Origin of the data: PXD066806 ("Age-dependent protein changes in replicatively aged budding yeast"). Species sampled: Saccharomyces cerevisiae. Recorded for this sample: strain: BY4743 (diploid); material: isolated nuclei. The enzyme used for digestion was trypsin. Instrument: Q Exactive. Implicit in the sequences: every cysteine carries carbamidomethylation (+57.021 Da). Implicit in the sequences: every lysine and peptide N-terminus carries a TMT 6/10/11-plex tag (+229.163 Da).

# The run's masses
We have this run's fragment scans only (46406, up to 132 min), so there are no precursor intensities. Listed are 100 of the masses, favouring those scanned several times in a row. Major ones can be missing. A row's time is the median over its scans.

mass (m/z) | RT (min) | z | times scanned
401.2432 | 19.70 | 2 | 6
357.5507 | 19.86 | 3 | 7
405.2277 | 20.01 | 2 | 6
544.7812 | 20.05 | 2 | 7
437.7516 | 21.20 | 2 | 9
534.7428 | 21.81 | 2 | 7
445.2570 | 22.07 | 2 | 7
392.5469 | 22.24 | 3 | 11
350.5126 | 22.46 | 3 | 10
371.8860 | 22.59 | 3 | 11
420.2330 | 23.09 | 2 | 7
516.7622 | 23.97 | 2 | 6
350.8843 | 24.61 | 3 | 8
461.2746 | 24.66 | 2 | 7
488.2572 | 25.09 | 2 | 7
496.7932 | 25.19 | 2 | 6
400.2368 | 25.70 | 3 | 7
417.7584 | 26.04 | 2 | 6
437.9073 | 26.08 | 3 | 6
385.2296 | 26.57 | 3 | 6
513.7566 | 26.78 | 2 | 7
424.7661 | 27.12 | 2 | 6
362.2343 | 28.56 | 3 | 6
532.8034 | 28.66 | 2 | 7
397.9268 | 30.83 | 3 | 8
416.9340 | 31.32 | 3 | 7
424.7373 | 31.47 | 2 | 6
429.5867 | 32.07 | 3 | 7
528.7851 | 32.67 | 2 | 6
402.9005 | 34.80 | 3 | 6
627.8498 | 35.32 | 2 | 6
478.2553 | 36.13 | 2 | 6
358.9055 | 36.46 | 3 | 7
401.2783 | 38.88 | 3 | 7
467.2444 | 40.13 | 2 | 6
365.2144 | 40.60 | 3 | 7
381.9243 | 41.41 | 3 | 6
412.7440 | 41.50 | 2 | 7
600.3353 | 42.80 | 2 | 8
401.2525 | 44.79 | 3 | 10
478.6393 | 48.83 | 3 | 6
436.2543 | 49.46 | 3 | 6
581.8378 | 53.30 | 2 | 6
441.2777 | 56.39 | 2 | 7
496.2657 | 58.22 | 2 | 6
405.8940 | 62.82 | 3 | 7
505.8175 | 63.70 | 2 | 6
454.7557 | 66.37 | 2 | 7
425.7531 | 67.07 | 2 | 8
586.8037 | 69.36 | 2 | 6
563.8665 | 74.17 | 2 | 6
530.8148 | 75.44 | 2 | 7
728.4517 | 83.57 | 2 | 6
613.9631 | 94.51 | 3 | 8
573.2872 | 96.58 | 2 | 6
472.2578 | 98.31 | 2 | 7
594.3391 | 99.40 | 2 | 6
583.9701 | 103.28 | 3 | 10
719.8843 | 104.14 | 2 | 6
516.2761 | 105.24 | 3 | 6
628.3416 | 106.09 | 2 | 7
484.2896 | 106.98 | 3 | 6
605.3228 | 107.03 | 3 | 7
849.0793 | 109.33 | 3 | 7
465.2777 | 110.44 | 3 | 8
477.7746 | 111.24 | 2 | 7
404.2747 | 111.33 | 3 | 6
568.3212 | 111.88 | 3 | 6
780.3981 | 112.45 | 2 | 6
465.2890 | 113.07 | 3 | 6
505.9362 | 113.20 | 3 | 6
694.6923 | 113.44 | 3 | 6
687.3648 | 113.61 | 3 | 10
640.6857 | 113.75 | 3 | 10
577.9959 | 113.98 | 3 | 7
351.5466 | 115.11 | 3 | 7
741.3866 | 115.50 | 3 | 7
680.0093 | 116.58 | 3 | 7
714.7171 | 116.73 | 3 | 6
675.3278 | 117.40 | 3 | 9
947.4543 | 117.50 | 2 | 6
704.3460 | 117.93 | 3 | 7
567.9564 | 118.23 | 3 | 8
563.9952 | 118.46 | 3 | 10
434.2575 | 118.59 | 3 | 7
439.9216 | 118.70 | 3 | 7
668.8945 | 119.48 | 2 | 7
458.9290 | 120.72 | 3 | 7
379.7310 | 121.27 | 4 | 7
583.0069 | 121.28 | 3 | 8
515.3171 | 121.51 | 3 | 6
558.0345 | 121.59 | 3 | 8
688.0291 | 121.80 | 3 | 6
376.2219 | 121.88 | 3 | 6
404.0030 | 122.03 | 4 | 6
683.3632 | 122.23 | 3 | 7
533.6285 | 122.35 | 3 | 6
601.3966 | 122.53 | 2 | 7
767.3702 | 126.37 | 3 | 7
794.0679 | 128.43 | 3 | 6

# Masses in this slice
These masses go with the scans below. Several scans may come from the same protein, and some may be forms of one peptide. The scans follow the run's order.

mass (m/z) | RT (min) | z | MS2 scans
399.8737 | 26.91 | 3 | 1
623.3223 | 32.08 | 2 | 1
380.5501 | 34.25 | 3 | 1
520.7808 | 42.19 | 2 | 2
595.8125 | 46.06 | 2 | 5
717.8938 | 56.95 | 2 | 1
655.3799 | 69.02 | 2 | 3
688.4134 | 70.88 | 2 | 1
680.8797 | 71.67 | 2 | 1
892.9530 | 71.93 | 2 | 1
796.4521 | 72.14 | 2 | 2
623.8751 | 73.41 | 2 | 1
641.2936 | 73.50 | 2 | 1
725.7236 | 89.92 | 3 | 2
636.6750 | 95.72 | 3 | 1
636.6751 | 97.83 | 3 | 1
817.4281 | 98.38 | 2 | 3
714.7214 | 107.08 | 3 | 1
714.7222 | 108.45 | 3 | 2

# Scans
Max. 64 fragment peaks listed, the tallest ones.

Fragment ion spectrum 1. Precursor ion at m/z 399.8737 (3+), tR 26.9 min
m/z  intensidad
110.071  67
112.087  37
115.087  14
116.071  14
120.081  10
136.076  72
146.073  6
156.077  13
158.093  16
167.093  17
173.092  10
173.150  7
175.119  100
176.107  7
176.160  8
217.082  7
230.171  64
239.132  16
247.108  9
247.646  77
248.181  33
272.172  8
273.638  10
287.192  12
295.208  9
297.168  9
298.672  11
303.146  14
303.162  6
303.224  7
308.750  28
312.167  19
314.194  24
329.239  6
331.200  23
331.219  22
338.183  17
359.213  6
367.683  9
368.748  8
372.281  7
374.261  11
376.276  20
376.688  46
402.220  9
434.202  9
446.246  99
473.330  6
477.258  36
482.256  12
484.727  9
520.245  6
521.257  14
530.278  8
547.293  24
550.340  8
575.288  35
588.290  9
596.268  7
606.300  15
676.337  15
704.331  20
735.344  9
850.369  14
Candidate sequences:
- TDEEYRR	almost certain
Annotation: {"112.087": "immonium R-17", "136.076": "immonium Y", "158.093": "y1-17", "175.119": "y1", "230.171": "tag ion", "239.132": "y3-17^2", "247.646": "y3^2", "303.162": "y4-18^2", "303.224": "a1", "312.167": "y4^2", "314.194": "y2-17", "331.219": "b1", "367.683": "y5-18^2", "376.688": "y5^2", "434.202": "y6^2", "446.246": "b2", "477.258": "y3-17", "547.293": "a3", "575.288": "b3", "606.300": "y4-17", "676.337": "a4", "704.331": "b4", "735.344": "y5-17", "850.369": "y6-17"}

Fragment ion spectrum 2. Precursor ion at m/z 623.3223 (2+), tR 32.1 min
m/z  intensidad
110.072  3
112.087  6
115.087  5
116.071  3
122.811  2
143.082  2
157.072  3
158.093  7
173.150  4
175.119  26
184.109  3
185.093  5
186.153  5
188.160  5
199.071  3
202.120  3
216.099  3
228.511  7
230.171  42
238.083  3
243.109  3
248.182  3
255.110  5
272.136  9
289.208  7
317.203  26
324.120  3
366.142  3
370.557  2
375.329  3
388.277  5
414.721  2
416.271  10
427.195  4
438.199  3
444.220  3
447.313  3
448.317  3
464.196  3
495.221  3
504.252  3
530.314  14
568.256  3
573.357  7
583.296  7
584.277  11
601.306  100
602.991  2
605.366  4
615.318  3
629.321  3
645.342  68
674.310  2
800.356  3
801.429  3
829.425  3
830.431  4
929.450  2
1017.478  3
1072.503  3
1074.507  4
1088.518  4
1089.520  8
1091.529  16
Candidate sequences:
- SVNDPSQNR	almost certain
Annotation: {"112.087": "immonium R-17", "158.093": "y1-17", "175.119": "y1", "185.093": "internal-PS", "216.099": "internal-SQ", "230.171": "tag ion", "243.109": "internal-QN", "272.136": "y2-17", "289.208": "a1", "317.203": "b1", "388.277": "a2", "416.271": "b2", "427.195": "internal-PSQN", "504.252": "y4", "530.314": "b3", "583.296": "y5-18", "584.277": "y5-17", "601.306": "y5", "645.342": "b4", "801.429": "a6", "829.425": "b6", "929.450": "y8"}

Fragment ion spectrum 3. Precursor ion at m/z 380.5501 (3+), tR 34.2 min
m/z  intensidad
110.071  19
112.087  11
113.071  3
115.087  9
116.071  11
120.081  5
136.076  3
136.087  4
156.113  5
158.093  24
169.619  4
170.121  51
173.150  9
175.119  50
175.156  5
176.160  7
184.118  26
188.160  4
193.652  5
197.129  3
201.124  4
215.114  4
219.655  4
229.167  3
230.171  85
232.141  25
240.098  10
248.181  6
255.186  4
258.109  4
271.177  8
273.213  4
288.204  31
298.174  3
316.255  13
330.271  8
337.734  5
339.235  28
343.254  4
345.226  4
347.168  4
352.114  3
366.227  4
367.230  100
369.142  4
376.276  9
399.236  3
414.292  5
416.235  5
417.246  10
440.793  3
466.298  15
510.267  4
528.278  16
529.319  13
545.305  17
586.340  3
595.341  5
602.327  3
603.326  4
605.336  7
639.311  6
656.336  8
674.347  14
Candidate sequences:
- HVEQELR	almost certain
Annotation: {"110.071": "immonium H", "112.087": "immonium R-17", "158.093": "y1-17", "175.119": "y1", "184.118": "b1^2", "230.171": "tag ion", "240.098": "internal-EQ-18", "258.109": "internal-EQ", "271.177": "y2-17", "288.204": "y2", "298.174": "b3^2", "339.235": "a1", "367.230": "b1", "399.236": "y3-18", "417.246": "y3", "466.298": "b2", "528.278": "y4-17", "545.305": "y4", "595.341": "b3", "656.336": "y5-18", "674.347": "y5"}

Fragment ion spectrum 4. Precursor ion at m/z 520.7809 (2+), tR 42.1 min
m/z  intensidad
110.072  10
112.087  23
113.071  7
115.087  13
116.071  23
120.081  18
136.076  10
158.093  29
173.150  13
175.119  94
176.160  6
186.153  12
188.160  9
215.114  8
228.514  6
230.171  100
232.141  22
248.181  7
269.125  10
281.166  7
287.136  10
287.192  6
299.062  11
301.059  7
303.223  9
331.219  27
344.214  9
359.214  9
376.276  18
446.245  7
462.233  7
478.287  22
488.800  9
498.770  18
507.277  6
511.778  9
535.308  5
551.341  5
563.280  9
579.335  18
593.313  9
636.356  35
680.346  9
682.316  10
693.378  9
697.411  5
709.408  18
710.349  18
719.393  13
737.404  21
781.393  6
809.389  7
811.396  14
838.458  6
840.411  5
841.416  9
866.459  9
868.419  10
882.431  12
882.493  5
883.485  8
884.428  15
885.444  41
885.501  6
Candidate sequences:
- TFTGTER	almost certain
Annotation: {"112.087": "immonium R-17", "120.081": "immonium F", "158.093": "y1-17", "175.119": "y1", "230.171": "tag ion", "287.136": "y2-17", "303.223": "a1", "331.219": "b1", "462.233": "y4", "478.287": "b2", "511.778": "precursor-18^2", "551.341": "a3", "563.280": "y5", "579.335": "b3", "636.356": "b4", "709.408": "a5", "710.349": "y6", "719.393": "b5-18", "737.404": "b5"}

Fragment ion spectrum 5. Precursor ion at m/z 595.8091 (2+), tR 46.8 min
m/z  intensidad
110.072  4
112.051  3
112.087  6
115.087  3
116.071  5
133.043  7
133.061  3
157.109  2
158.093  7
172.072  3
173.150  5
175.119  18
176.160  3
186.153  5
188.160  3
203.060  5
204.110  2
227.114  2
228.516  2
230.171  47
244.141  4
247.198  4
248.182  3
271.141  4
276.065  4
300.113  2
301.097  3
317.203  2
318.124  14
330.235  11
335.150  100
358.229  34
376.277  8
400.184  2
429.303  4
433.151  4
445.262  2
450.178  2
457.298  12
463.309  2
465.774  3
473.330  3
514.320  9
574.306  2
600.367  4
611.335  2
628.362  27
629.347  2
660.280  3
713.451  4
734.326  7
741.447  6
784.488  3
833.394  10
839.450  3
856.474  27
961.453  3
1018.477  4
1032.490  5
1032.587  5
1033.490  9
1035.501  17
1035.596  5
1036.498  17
Candidate sequences:
- QVGNIDCR	almost certain
Annotation: {"112.087": "immonium R-17", "133.043": "immonium C(cam)", "157.109": "y1-18", "158.093": "y1-17", "172.072": "internal-GN", "175.119": "y1", "230.171": "tag ion", "271.141": "internal-VGN", "276.065": "internal-DC", "318.124": "y2-17", "330.235": "a1", "335.150": "y2", "358.229": "b1", "400.184": "internal-GNID", "429.303": "a2", "433.151": "y3-17", "450.178": "y3", "457.298": "b2", "514.320": "b3", "600.367": "a4", "611.335": "b4-17", "628.362": "b4", "660.280": "y5-17", "713.451": "a5", "734.326": "y6", "741.447": "b5", "833.394": "y7", "839.450": "b6-17", "856.474": "b6"}

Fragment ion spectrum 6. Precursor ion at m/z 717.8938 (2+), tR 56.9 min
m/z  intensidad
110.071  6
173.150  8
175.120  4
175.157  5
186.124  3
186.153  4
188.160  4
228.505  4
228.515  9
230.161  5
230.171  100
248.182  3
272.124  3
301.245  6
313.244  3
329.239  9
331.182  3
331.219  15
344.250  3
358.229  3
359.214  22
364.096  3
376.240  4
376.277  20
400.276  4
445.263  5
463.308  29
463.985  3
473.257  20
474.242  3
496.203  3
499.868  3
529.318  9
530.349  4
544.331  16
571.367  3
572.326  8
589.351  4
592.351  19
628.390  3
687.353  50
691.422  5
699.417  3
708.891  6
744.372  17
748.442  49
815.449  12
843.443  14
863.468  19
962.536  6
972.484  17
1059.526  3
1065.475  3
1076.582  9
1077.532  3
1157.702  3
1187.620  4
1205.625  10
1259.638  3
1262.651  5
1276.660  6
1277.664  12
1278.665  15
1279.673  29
Candidate sequences:
- ENVDGVESK	almost certain
Annotation: {"230.171": "tag ion", "272.124": "internal-VDG", "331.219": "a1", "359.214": "b1", "376.277": "y1", "445.263": "a2", "463.308": "y2", "473.257": "b2", "544.331": "a3", "572.326": "b3", "592.351": "y3", "687.353": "b4", "691.422": "y4", "708.891": "precursor-18^2", "744.372": "b5", "748.442": "y5", "815.449": "a6", "843.443": "b6", "863.468": "y6", "962.536": "y7", "972.484": "b7", "1059.526": "b8", "1076.582": "y8"}

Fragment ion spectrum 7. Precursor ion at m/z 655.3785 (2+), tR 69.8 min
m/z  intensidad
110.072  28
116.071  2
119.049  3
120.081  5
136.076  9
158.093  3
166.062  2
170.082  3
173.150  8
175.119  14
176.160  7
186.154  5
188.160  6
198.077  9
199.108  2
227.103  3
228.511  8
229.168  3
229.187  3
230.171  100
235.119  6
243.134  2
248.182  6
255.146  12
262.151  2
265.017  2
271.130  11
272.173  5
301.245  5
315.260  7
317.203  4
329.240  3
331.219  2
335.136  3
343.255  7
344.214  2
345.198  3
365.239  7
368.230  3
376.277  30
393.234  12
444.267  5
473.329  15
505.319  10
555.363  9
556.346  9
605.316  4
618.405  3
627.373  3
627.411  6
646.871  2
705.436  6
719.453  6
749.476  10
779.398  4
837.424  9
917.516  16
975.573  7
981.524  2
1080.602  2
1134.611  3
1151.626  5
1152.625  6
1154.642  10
Candidate sequences: no reliable match

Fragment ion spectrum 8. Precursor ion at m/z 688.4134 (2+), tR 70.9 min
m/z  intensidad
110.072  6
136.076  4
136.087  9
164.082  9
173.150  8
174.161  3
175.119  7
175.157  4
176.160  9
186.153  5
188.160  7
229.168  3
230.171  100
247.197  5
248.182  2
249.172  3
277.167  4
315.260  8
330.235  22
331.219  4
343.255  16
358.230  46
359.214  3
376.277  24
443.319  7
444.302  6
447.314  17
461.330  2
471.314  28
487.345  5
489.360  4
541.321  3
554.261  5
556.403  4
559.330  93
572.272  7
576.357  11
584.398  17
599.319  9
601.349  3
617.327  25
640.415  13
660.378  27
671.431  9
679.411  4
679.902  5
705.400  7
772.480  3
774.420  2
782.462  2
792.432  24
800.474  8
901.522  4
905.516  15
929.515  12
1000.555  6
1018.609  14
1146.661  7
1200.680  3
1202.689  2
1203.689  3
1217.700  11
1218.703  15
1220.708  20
Candidate sequences:
- QLLSEEAK	almost certain
Annotation: {"230.171": "tag ion", "330.235": "a1", "358.230": "b1", "376.277": "y1", "443.319": "a2", "447.314": "y2", "471.314": "b2", "556.403": "a3", "559.330": "y3-17", "576.357": "y3", "584.398": "b3", "671.431": "b4", "679.411": "precursor-18^2", "679.902": "precursor-17^2", "705.400": "y4", "772.480": "a5", "774.420": "y5-18", "782.462": "b5-18", "792.432": "y5", "800.474": "b5", "901.522": "a6", "905.516": "y6", "929.515": "b6", "1000.555": "b7", "1018.609": "y7"}

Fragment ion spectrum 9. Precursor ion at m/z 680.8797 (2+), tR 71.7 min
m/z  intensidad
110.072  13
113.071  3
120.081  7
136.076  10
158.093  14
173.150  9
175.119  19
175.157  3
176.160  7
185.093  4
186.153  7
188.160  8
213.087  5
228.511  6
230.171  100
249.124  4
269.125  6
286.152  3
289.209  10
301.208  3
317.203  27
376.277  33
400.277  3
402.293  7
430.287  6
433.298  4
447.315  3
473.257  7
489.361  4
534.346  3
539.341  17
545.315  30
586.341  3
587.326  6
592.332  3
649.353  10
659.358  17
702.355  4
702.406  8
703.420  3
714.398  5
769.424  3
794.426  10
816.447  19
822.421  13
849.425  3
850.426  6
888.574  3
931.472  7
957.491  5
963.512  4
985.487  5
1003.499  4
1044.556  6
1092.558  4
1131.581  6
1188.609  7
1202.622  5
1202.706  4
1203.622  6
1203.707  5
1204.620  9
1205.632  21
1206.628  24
Candidate sequences:
- SIDNYYK	almost certain
Annotation: {"136.076": "immonium Y", "230.171": "tag ion", "289.209": "a1", "317.203": "b1", "376.277": "y1", "402.293": "a2", "430.287": "b2", "539.341": "y2", "545.315": "b3", "659.358": "b4", "702.406": "y3", "794.426": "a5", "816.447": "y4", "822.421": "b5", "931.472": "y5", "957.491": "a6", "985.487": "b6", "1044.556": "y6"}

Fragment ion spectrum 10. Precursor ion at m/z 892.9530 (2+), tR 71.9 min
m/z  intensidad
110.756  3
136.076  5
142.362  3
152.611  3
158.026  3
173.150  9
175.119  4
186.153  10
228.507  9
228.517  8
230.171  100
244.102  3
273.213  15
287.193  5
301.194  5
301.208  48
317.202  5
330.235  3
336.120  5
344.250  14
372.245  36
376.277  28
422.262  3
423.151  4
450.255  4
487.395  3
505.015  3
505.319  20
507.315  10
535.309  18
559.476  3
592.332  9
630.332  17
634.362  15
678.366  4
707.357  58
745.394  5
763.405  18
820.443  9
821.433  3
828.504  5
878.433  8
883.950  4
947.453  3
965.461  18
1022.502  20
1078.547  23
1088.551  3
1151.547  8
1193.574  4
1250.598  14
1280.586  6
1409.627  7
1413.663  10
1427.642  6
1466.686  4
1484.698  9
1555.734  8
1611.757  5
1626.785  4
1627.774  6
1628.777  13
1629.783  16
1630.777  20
Candidate sequences:
- AAYGDISDEEEK	almost certain
Annotation: {"136.076": "immonium Y", "230.171": "tag ion", "273.213": "a1", "301.208": "b1", "336.120": "internal-YGD", "344.250": "a2", "372.245": "b2", "376.277": "y1", "505.319": "y2", "507.315": "a3", "535.309": "b3", "592.332": "b4", "634.362": "y3", "707.357": "b5", "745.394": "y4-18", "763.405": "y4", "820.443": "b6", "878.433": "y5", "883.950": "precursor-18^2", "947.453": "y6-18", "965.461": "y6", "1022.502": "b8", "1078.547": "y7", "1151.547": "b9", "1193.574": "y8", "1250.598": "y9", "1280.586": "b10", "1409.627": "b11", "1413.663": "y10", "1466.686": "y11-18", "1484.698": "y11"}

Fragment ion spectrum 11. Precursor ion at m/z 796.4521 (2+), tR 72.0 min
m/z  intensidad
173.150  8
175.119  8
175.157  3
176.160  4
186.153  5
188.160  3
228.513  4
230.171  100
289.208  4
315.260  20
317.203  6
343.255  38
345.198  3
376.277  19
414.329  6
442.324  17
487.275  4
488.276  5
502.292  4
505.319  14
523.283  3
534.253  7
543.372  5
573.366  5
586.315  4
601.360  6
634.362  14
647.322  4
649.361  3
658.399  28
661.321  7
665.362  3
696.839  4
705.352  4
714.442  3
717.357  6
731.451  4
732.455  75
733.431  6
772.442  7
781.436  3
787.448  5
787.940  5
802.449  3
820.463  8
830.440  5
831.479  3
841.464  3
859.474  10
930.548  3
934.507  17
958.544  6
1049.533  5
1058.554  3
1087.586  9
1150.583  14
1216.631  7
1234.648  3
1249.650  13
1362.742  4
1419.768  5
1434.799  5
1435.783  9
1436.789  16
Candidate sequences:
- LVTDNSVEEK	almost certain
Annotation: {"230.171": "tag ion", "315.260": "a1", "343.255": "b1", "376.277": "y1", "414.329": "a2", "442.324": "b2", "505.319": "y2", "543.372": "b3", "634.362": "y3", "658.399": "b4", "733.431": "y4", "772.442": "b5", "787.448": "precursor-18^2", "787.940": "precursor-17^2", "802.449": "y5-18", "820.463": "y5", "831.479": "a6", "841.464": "b6-18", "859.474": "b6", "930.548": "a7", "934.507": "y6", "958.544": "b7", "1049.533": "y7", "1087.586": "b8", "1150.583": "y8", "1216.631": "b9", "1249.650": "y9"}

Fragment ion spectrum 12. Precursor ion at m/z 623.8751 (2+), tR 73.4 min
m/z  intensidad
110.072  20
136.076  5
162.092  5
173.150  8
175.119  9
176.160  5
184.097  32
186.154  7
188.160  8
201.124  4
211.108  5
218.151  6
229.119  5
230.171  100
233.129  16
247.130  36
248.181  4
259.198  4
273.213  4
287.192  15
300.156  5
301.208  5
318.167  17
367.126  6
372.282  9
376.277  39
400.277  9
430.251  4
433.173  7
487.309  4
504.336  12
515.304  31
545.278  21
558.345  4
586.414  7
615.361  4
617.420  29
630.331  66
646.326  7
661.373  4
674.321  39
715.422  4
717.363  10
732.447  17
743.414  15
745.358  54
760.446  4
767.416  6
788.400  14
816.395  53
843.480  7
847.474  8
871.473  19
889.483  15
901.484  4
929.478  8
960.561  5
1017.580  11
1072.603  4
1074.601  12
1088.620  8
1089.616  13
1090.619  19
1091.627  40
Candidate sequences:
- GLDDLQK	almost certain
Annotation: {"230.171": "tag ion", "259.198": "a1", "287.192": "b1", "372.282": "a2", "376.277": "y1", "400.277": "b2", "487.309": "a3", "504.336": "y2", "515.304": "b3", "615.361": "precursor-17^2", "617.420": "y3", "630.331": "b4", "715.422": "y4-17", "732.447": "y4", "743.414": "b5", "843.480": "a6", "847.474": "y5", "871.473": "b6", "960.561": "y6"}

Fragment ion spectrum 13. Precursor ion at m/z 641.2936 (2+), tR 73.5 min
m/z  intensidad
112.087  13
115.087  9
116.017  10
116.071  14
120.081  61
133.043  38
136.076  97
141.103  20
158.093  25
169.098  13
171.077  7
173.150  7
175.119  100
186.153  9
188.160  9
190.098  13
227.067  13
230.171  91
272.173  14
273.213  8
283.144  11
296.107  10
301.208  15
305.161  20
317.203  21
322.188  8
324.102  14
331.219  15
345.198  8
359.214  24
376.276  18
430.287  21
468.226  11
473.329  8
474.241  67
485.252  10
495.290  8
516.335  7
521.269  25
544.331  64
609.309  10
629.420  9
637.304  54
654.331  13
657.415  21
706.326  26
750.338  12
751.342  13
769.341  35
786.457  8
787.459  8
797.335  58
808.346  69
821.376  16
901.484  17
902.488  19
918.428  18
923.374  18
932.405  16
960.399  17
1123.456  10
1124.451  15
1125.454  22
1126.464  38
Candidate sequences:
- EDYCYFR	almost certain
Annotation: {"112.087": "immonium R-17", "120.081": "immonium F", "133.043": "immonium C(cam)", "136.076": "immonium Y", "158.093": "y1-17", "175.119": "y1", "230.171": "tag ion", "296.107": "internal-YC-28", "305.161": "y2-17", "322.188": "y2", "324.102": "internal-YC", "331.219": "a1", "359.214": "b1", "468.226": "y3-17", "474.241": "b2", "485.252": "y3", "609.309": "a3", "637.304": "b3", "769.341": "a4", "797.335": "b4", "808.346": "y5", "923.374": "y6", "932.405": "a5", "960.399": "b5"}

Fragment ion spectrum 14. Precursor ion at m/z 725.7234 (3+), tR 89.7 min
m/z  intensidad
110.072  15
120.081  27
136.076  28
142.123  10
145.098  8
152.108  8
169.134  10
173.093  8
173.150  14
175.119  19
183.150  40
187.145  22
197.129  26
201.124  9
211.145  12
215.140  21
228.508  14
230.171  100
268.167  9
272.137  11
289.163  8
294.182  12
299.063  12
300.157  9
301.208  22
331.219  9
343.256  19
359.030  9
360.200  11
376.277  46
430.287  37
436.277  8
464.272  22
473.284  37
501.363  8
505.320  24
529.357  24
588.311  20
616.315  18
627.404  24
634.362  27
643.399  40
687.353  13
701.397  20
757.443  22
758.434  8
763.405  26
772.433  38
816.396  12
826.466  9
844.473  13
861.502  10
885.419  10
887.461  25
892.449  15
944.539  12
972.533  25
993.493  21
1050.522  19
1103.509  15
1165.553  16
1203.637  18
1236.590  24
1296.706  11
Candidate sequences:
- LSVNNSQPLTEEEEK	almost certain
Annotation: {"230.171": "tag ion", "343.256": "b1", "376.277": "y1", "430.287": "b2", "501.363": "a3", "505.320": "y2", "529.357": "b3", "634.362": "y3", "643.399": "b4", "757.443": "b5", "763.405": "y4", "826.466": "b6-18", "844.473": "b6", "892.449": "y5", "944.539": "a7", "972.533": "b7", "993.493": "y6", "1203.637": "y8"}

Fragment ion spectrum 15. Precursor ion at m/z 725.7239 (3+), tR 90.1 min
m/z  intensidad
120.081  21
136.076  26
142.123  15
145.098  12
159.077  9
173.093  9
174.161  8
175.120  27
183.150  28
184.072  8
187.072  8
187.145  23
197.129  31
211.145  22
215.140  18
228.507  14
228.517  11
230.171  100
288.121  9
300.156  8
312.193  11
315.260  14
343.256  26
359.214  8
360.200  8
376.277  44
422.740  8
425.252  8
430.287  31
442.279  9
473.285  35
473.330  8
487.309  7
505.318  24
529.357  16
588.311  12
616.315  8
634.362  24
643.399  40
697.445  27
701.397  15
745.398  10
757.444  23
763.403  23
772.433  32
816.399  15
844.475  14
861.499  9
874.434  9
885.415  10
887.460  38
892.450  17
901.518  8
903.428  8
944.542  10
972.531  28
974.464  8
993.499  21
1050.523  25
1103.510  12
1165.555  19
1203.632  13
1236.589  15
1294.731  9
Same precursor as scan 14 and at about the same time. The peaks in common include scan 14's b7, y1, y2, y3, y4, y5, y6 and y8.
Candidate sequences:
- LSVNNSQPLTEEEEK	almost certain
Annotation: {"230.171": "tag ion", "312.193": "internal-PLT", "315.260": "a1", "343.256": "b1", "376.277": "y1", "430.287": "b2", "487.309": "y2-18", "505.318": "y2", "529.357": "b3", "634.362": "y3", "643.399": "b4", "745.398": "y4-18", "757.444": "b5", "763.403": "y4", "844.475": "b6", "874.434": "y5-18", "892.450": "y5", "944.542": "a7", "972.531": "b7", "993.499": "y6", "1203.632": "y8"}

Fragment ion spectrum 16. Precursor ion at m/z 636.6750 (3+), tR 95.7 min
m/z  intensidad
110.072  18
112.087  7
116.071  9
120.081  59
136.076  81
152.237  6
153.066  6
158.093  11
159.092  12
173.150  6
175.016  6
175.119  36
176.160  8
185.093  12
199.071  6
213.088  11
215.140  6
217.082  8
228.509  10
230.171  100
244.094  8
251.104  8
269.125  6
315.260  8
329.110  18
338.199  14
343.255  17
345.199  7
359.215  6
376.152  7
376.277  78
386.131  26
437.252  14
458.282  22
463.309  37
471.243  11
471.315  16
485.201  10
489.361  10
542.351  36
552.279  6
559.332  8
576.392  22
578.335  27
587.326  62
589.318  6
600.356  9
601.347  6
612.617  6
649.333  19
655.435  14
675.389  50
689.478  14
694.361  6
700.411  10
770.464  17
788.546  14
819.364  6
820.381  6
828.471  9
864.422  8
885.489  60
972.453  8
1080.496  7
Candidate sequences:
- IQAIDDYNAPDSK	almost certain
Annotation: {"136.076": "immonium Y", "230.171": "tag ion", "315.260": "a1", "338.199": "y4^2", "343.255": "b1", "376.277": "y1", "463.309": "y2", "471.315": "b2", "542.351": "b3", "578.335": "y3", "655.435": "b4", "675.389": "y4", "770.464": "b5", "885.489": "b6"}

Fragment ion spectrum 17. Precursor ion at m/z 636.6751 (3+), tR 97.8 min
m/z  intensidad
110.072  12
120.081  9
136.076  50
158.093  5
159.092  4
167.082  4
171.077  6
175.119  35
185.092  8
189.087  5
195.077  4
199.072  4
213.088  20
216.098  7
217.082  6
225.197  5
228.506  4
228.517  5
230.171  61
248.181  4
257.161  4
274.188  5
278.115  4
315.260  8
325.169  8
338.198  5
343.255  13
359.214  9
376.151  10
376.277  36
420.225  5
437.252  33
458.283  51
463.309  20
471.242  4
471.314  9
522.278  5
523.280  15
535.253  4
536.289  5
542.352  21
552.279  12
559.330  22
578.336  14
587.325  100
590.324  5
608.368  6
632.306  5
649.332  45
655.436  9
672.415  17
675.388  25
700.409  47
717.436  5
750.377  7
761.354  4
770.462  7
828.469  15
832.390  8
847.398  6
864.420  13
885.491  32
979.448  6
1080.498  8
The same precursor as scan 16, but 2 min later. Shared peaks include scan 16's b4, b5, b6, y1, y2, y3, y4 and y4^2.
Candidate sequences:
- IQAIDDYNAPDSK	almost certain
Annotation: {"136.076": "immonium Y", "230.171": "tag ion", "315.260": "a1", "338.198": "y4^2", "343.255": "b1", "376.277": "y1", "463.309": "y2", "471.314": "b2", "542.352": "b3", "578.336": "y3", "655.436": "b4", "675.388": "y4", "770.462": "b5", "885.491": "b6"}

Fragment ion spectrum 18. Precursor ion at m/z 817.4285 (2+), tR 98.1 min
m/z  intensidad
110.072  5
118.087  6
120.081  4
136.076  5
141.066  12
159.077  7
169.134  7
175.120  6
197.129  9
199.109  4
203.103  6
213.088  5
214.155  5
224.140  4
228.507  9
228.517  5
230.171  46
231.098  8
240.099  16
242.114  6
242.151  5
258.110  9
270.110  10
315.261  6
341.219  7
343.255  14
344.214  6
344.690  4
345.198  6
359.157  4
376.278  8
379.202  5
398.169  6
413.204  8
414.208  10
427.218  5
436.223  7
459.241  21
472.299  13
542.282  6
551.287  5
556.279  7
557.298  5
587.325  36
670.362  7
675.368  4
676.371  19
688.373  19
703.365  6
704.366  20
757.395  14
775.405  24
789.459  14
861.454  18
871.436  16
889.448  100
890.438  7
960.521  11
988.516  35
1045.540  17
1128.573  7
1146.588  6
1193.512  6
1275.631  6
Candidate sequences:
- IEDTSNVGTEQLV	almost certain
Annotation: {"118.087": "y1", "141.066": "internal-GT-18", "159.077": "internal-GT", "203.103": "internal-TE-28", "213.088": "internal-TE-18", "214.155": "internal-QL-28", "230.171": "tag ion", "231.098": "internal-TE", "240.099": "internal-EQ-18", "242.151": "internal-QL", "258.110": "internal-EQ", "315.261": "a1", "341.219": "y3-18", "343.255": "b1", "359.157": "internal-TEQ", "472.299": "b2", "587.325": "b3", "670.362": "b4-18", "688.373": "b4", "757.395": "b5-18", "775.405": "b5", "861.454": "a6", "871.436": "b6-18", "889.448": "b6", "960.521": "a7", "988.516": "b7", "1045.540": "b8", "1128.573": "b9-18", "1146.588": "b9", "1275.631": "b10"}

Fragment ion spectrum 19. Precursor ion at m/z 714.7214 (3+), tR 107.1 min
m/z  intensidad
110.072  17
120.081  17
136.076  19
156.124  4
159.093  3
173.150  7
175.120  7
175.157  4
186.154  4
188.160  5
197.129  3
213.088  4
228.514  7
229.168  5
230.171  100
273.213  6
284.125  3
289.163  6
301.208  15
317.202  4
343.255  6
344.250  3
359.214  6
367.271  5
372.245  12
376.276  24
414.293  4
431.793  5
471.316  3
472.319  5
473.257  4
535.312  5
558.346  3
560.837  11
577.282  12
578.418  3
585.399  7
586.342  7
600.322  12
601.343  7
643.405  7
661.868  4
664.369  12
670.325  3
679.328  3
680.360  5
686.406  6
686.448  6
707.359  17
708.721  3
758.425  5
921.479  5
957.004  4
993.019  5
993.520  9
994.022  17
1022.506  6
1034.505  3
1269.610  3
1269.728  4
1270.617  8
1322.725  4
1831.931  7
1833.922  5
Compared with scan 10, the neutral mass is about 357.25 Da heavier. The peaks in common include scan 10's b1, b2, b3, b5, b8 and y1. Shifted by that mass: scan 10's y6 to 1322.725 (y7 here).
Candidate sequences:
- AAYGDISDEEEKK	almost certain
Annotation: {"136.076": "immonium Y", "230.171": "tag ion", "273.213": "a1", "301.208": "b1", "344.250": "a2", "367.271": "y2^2", "372.245": "b2", "376.276": "y1", "431.793": "y3^2", "535.312": "b3", "560.837": "y5^2", "661.868": "y7^2", "707.359": "b5", "708.721": "precursor-18^3", "921.479": "y12^2", "1022.506": "b8", "1322.725": "y7"}

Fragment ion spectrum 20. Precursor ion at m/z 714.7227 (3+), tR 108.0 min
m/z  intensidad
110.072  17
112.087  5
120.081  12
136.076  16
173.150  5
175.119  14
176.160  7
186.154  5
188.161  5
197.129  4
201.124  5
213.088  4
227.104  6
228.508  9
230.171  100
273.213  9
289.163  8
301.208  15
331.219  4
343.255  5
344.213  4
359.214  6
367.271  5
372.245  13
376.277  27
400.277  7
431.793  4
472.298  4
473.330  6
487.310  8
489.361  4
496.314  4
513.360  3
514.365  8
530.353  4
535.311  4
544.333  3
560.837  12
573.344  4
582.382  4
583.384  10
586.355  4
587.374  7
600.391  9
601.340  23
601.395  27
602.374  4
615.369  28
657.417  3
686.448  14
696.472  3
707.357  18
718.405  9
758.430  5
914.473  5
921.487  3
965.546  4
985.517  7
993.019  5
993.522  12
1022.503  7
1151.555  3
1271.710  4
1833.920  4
Same precursor as scan 19. The peaks in common include that scan's b3, b5, b8, y1, y2^2, y3^2, y5^2 and y12^2.
Candidate sequences:
- AAYGDISDEEEKK	almost certain
Annotation: {"136.076": "immonium Y", "230.171": "tag ion", "273.213": "a1", "301.208": "b1", "367.271": "y2^2", "372.245": "b2", "376.277": "y1", "431.793": "y3^2", "487.310": "y4-18^2", "496.314": "y4^2", "535.311": "b3", "560.837": "y5^2", "707.357": "b5", "718.405": "y8^2", "921.487": "y12^2", "1022.503": "b8"}

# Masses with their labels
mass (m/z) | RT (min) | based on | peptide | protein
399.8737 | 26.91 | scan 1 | TDEEYRR | GCN20
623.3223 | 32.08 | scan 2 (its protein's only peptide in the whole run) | SVNDPSQNR | RPC37 (rests on one peptide)
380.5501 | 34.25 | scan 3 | HVEQELR | GCN20
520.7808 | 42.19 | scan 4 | TFTGTER | PWP2
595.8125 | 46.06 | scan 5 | QVGNIDCR | PWP2
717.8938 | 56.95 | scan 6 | ENVDGVESK | ISW1
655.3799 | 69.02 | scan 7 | no label | -
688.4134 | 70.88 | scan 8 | QLLSEEAK | GCN20
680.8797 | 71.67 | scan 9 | SIDNYYK | ISW1
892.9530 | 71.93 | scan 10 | AAYGDISDEEEK | ISW1
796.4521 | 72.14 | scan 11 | LVTDNSVEEK | ISW1
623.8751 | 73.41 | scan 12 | GLDDLQK | ISW1 (or a close relative)
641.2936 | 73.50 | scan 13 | EDYCYFR | ISW1 (or a close relative)
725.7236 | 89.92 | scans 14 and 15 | LSVNNSQPLTEEEEK | ISW1
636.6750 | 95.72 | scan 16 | IQAIDDYNAPDSK | ISW1
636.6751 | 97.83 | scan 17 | IQAIDDYNAPDSK | ISW1
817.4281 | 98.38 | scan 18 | IEDTSNVGTEQLV | ISW1
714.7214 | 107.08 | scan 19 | AAYGDISDEEEKK | ISW1
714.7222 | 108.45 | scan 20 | AAYGDISDEEEKK | ISW1

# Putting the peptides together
- Scans 1, 3 and 8: 3 peptides of Protein GCN20 (GCN20, P43535). These scans cover residues 260-266, 285-292 and 626-632 of its 752 residues.
- Scans 4 and 5: 2 peptides of Periodic tryptophan protein 2 (PWP2, P25635). These scans cover residues 424-430 and 549-556 of its 923 residues.
- Scans 6, 9, 10, 11, 12, 13, 14, 15, 16, 17, 18, 19 and 20: 10 peptides of ISWI chromatin-remodeling complex ATPase ISW1 (ISW1, P38144). These scans cover residues 535-541, 558-570, 626-635, 730-736, 776-782, 840-852, 860-874, 1094-1102 and 1106-1118 of its 1129 residues. 2 of the peptides could also come from a close relative.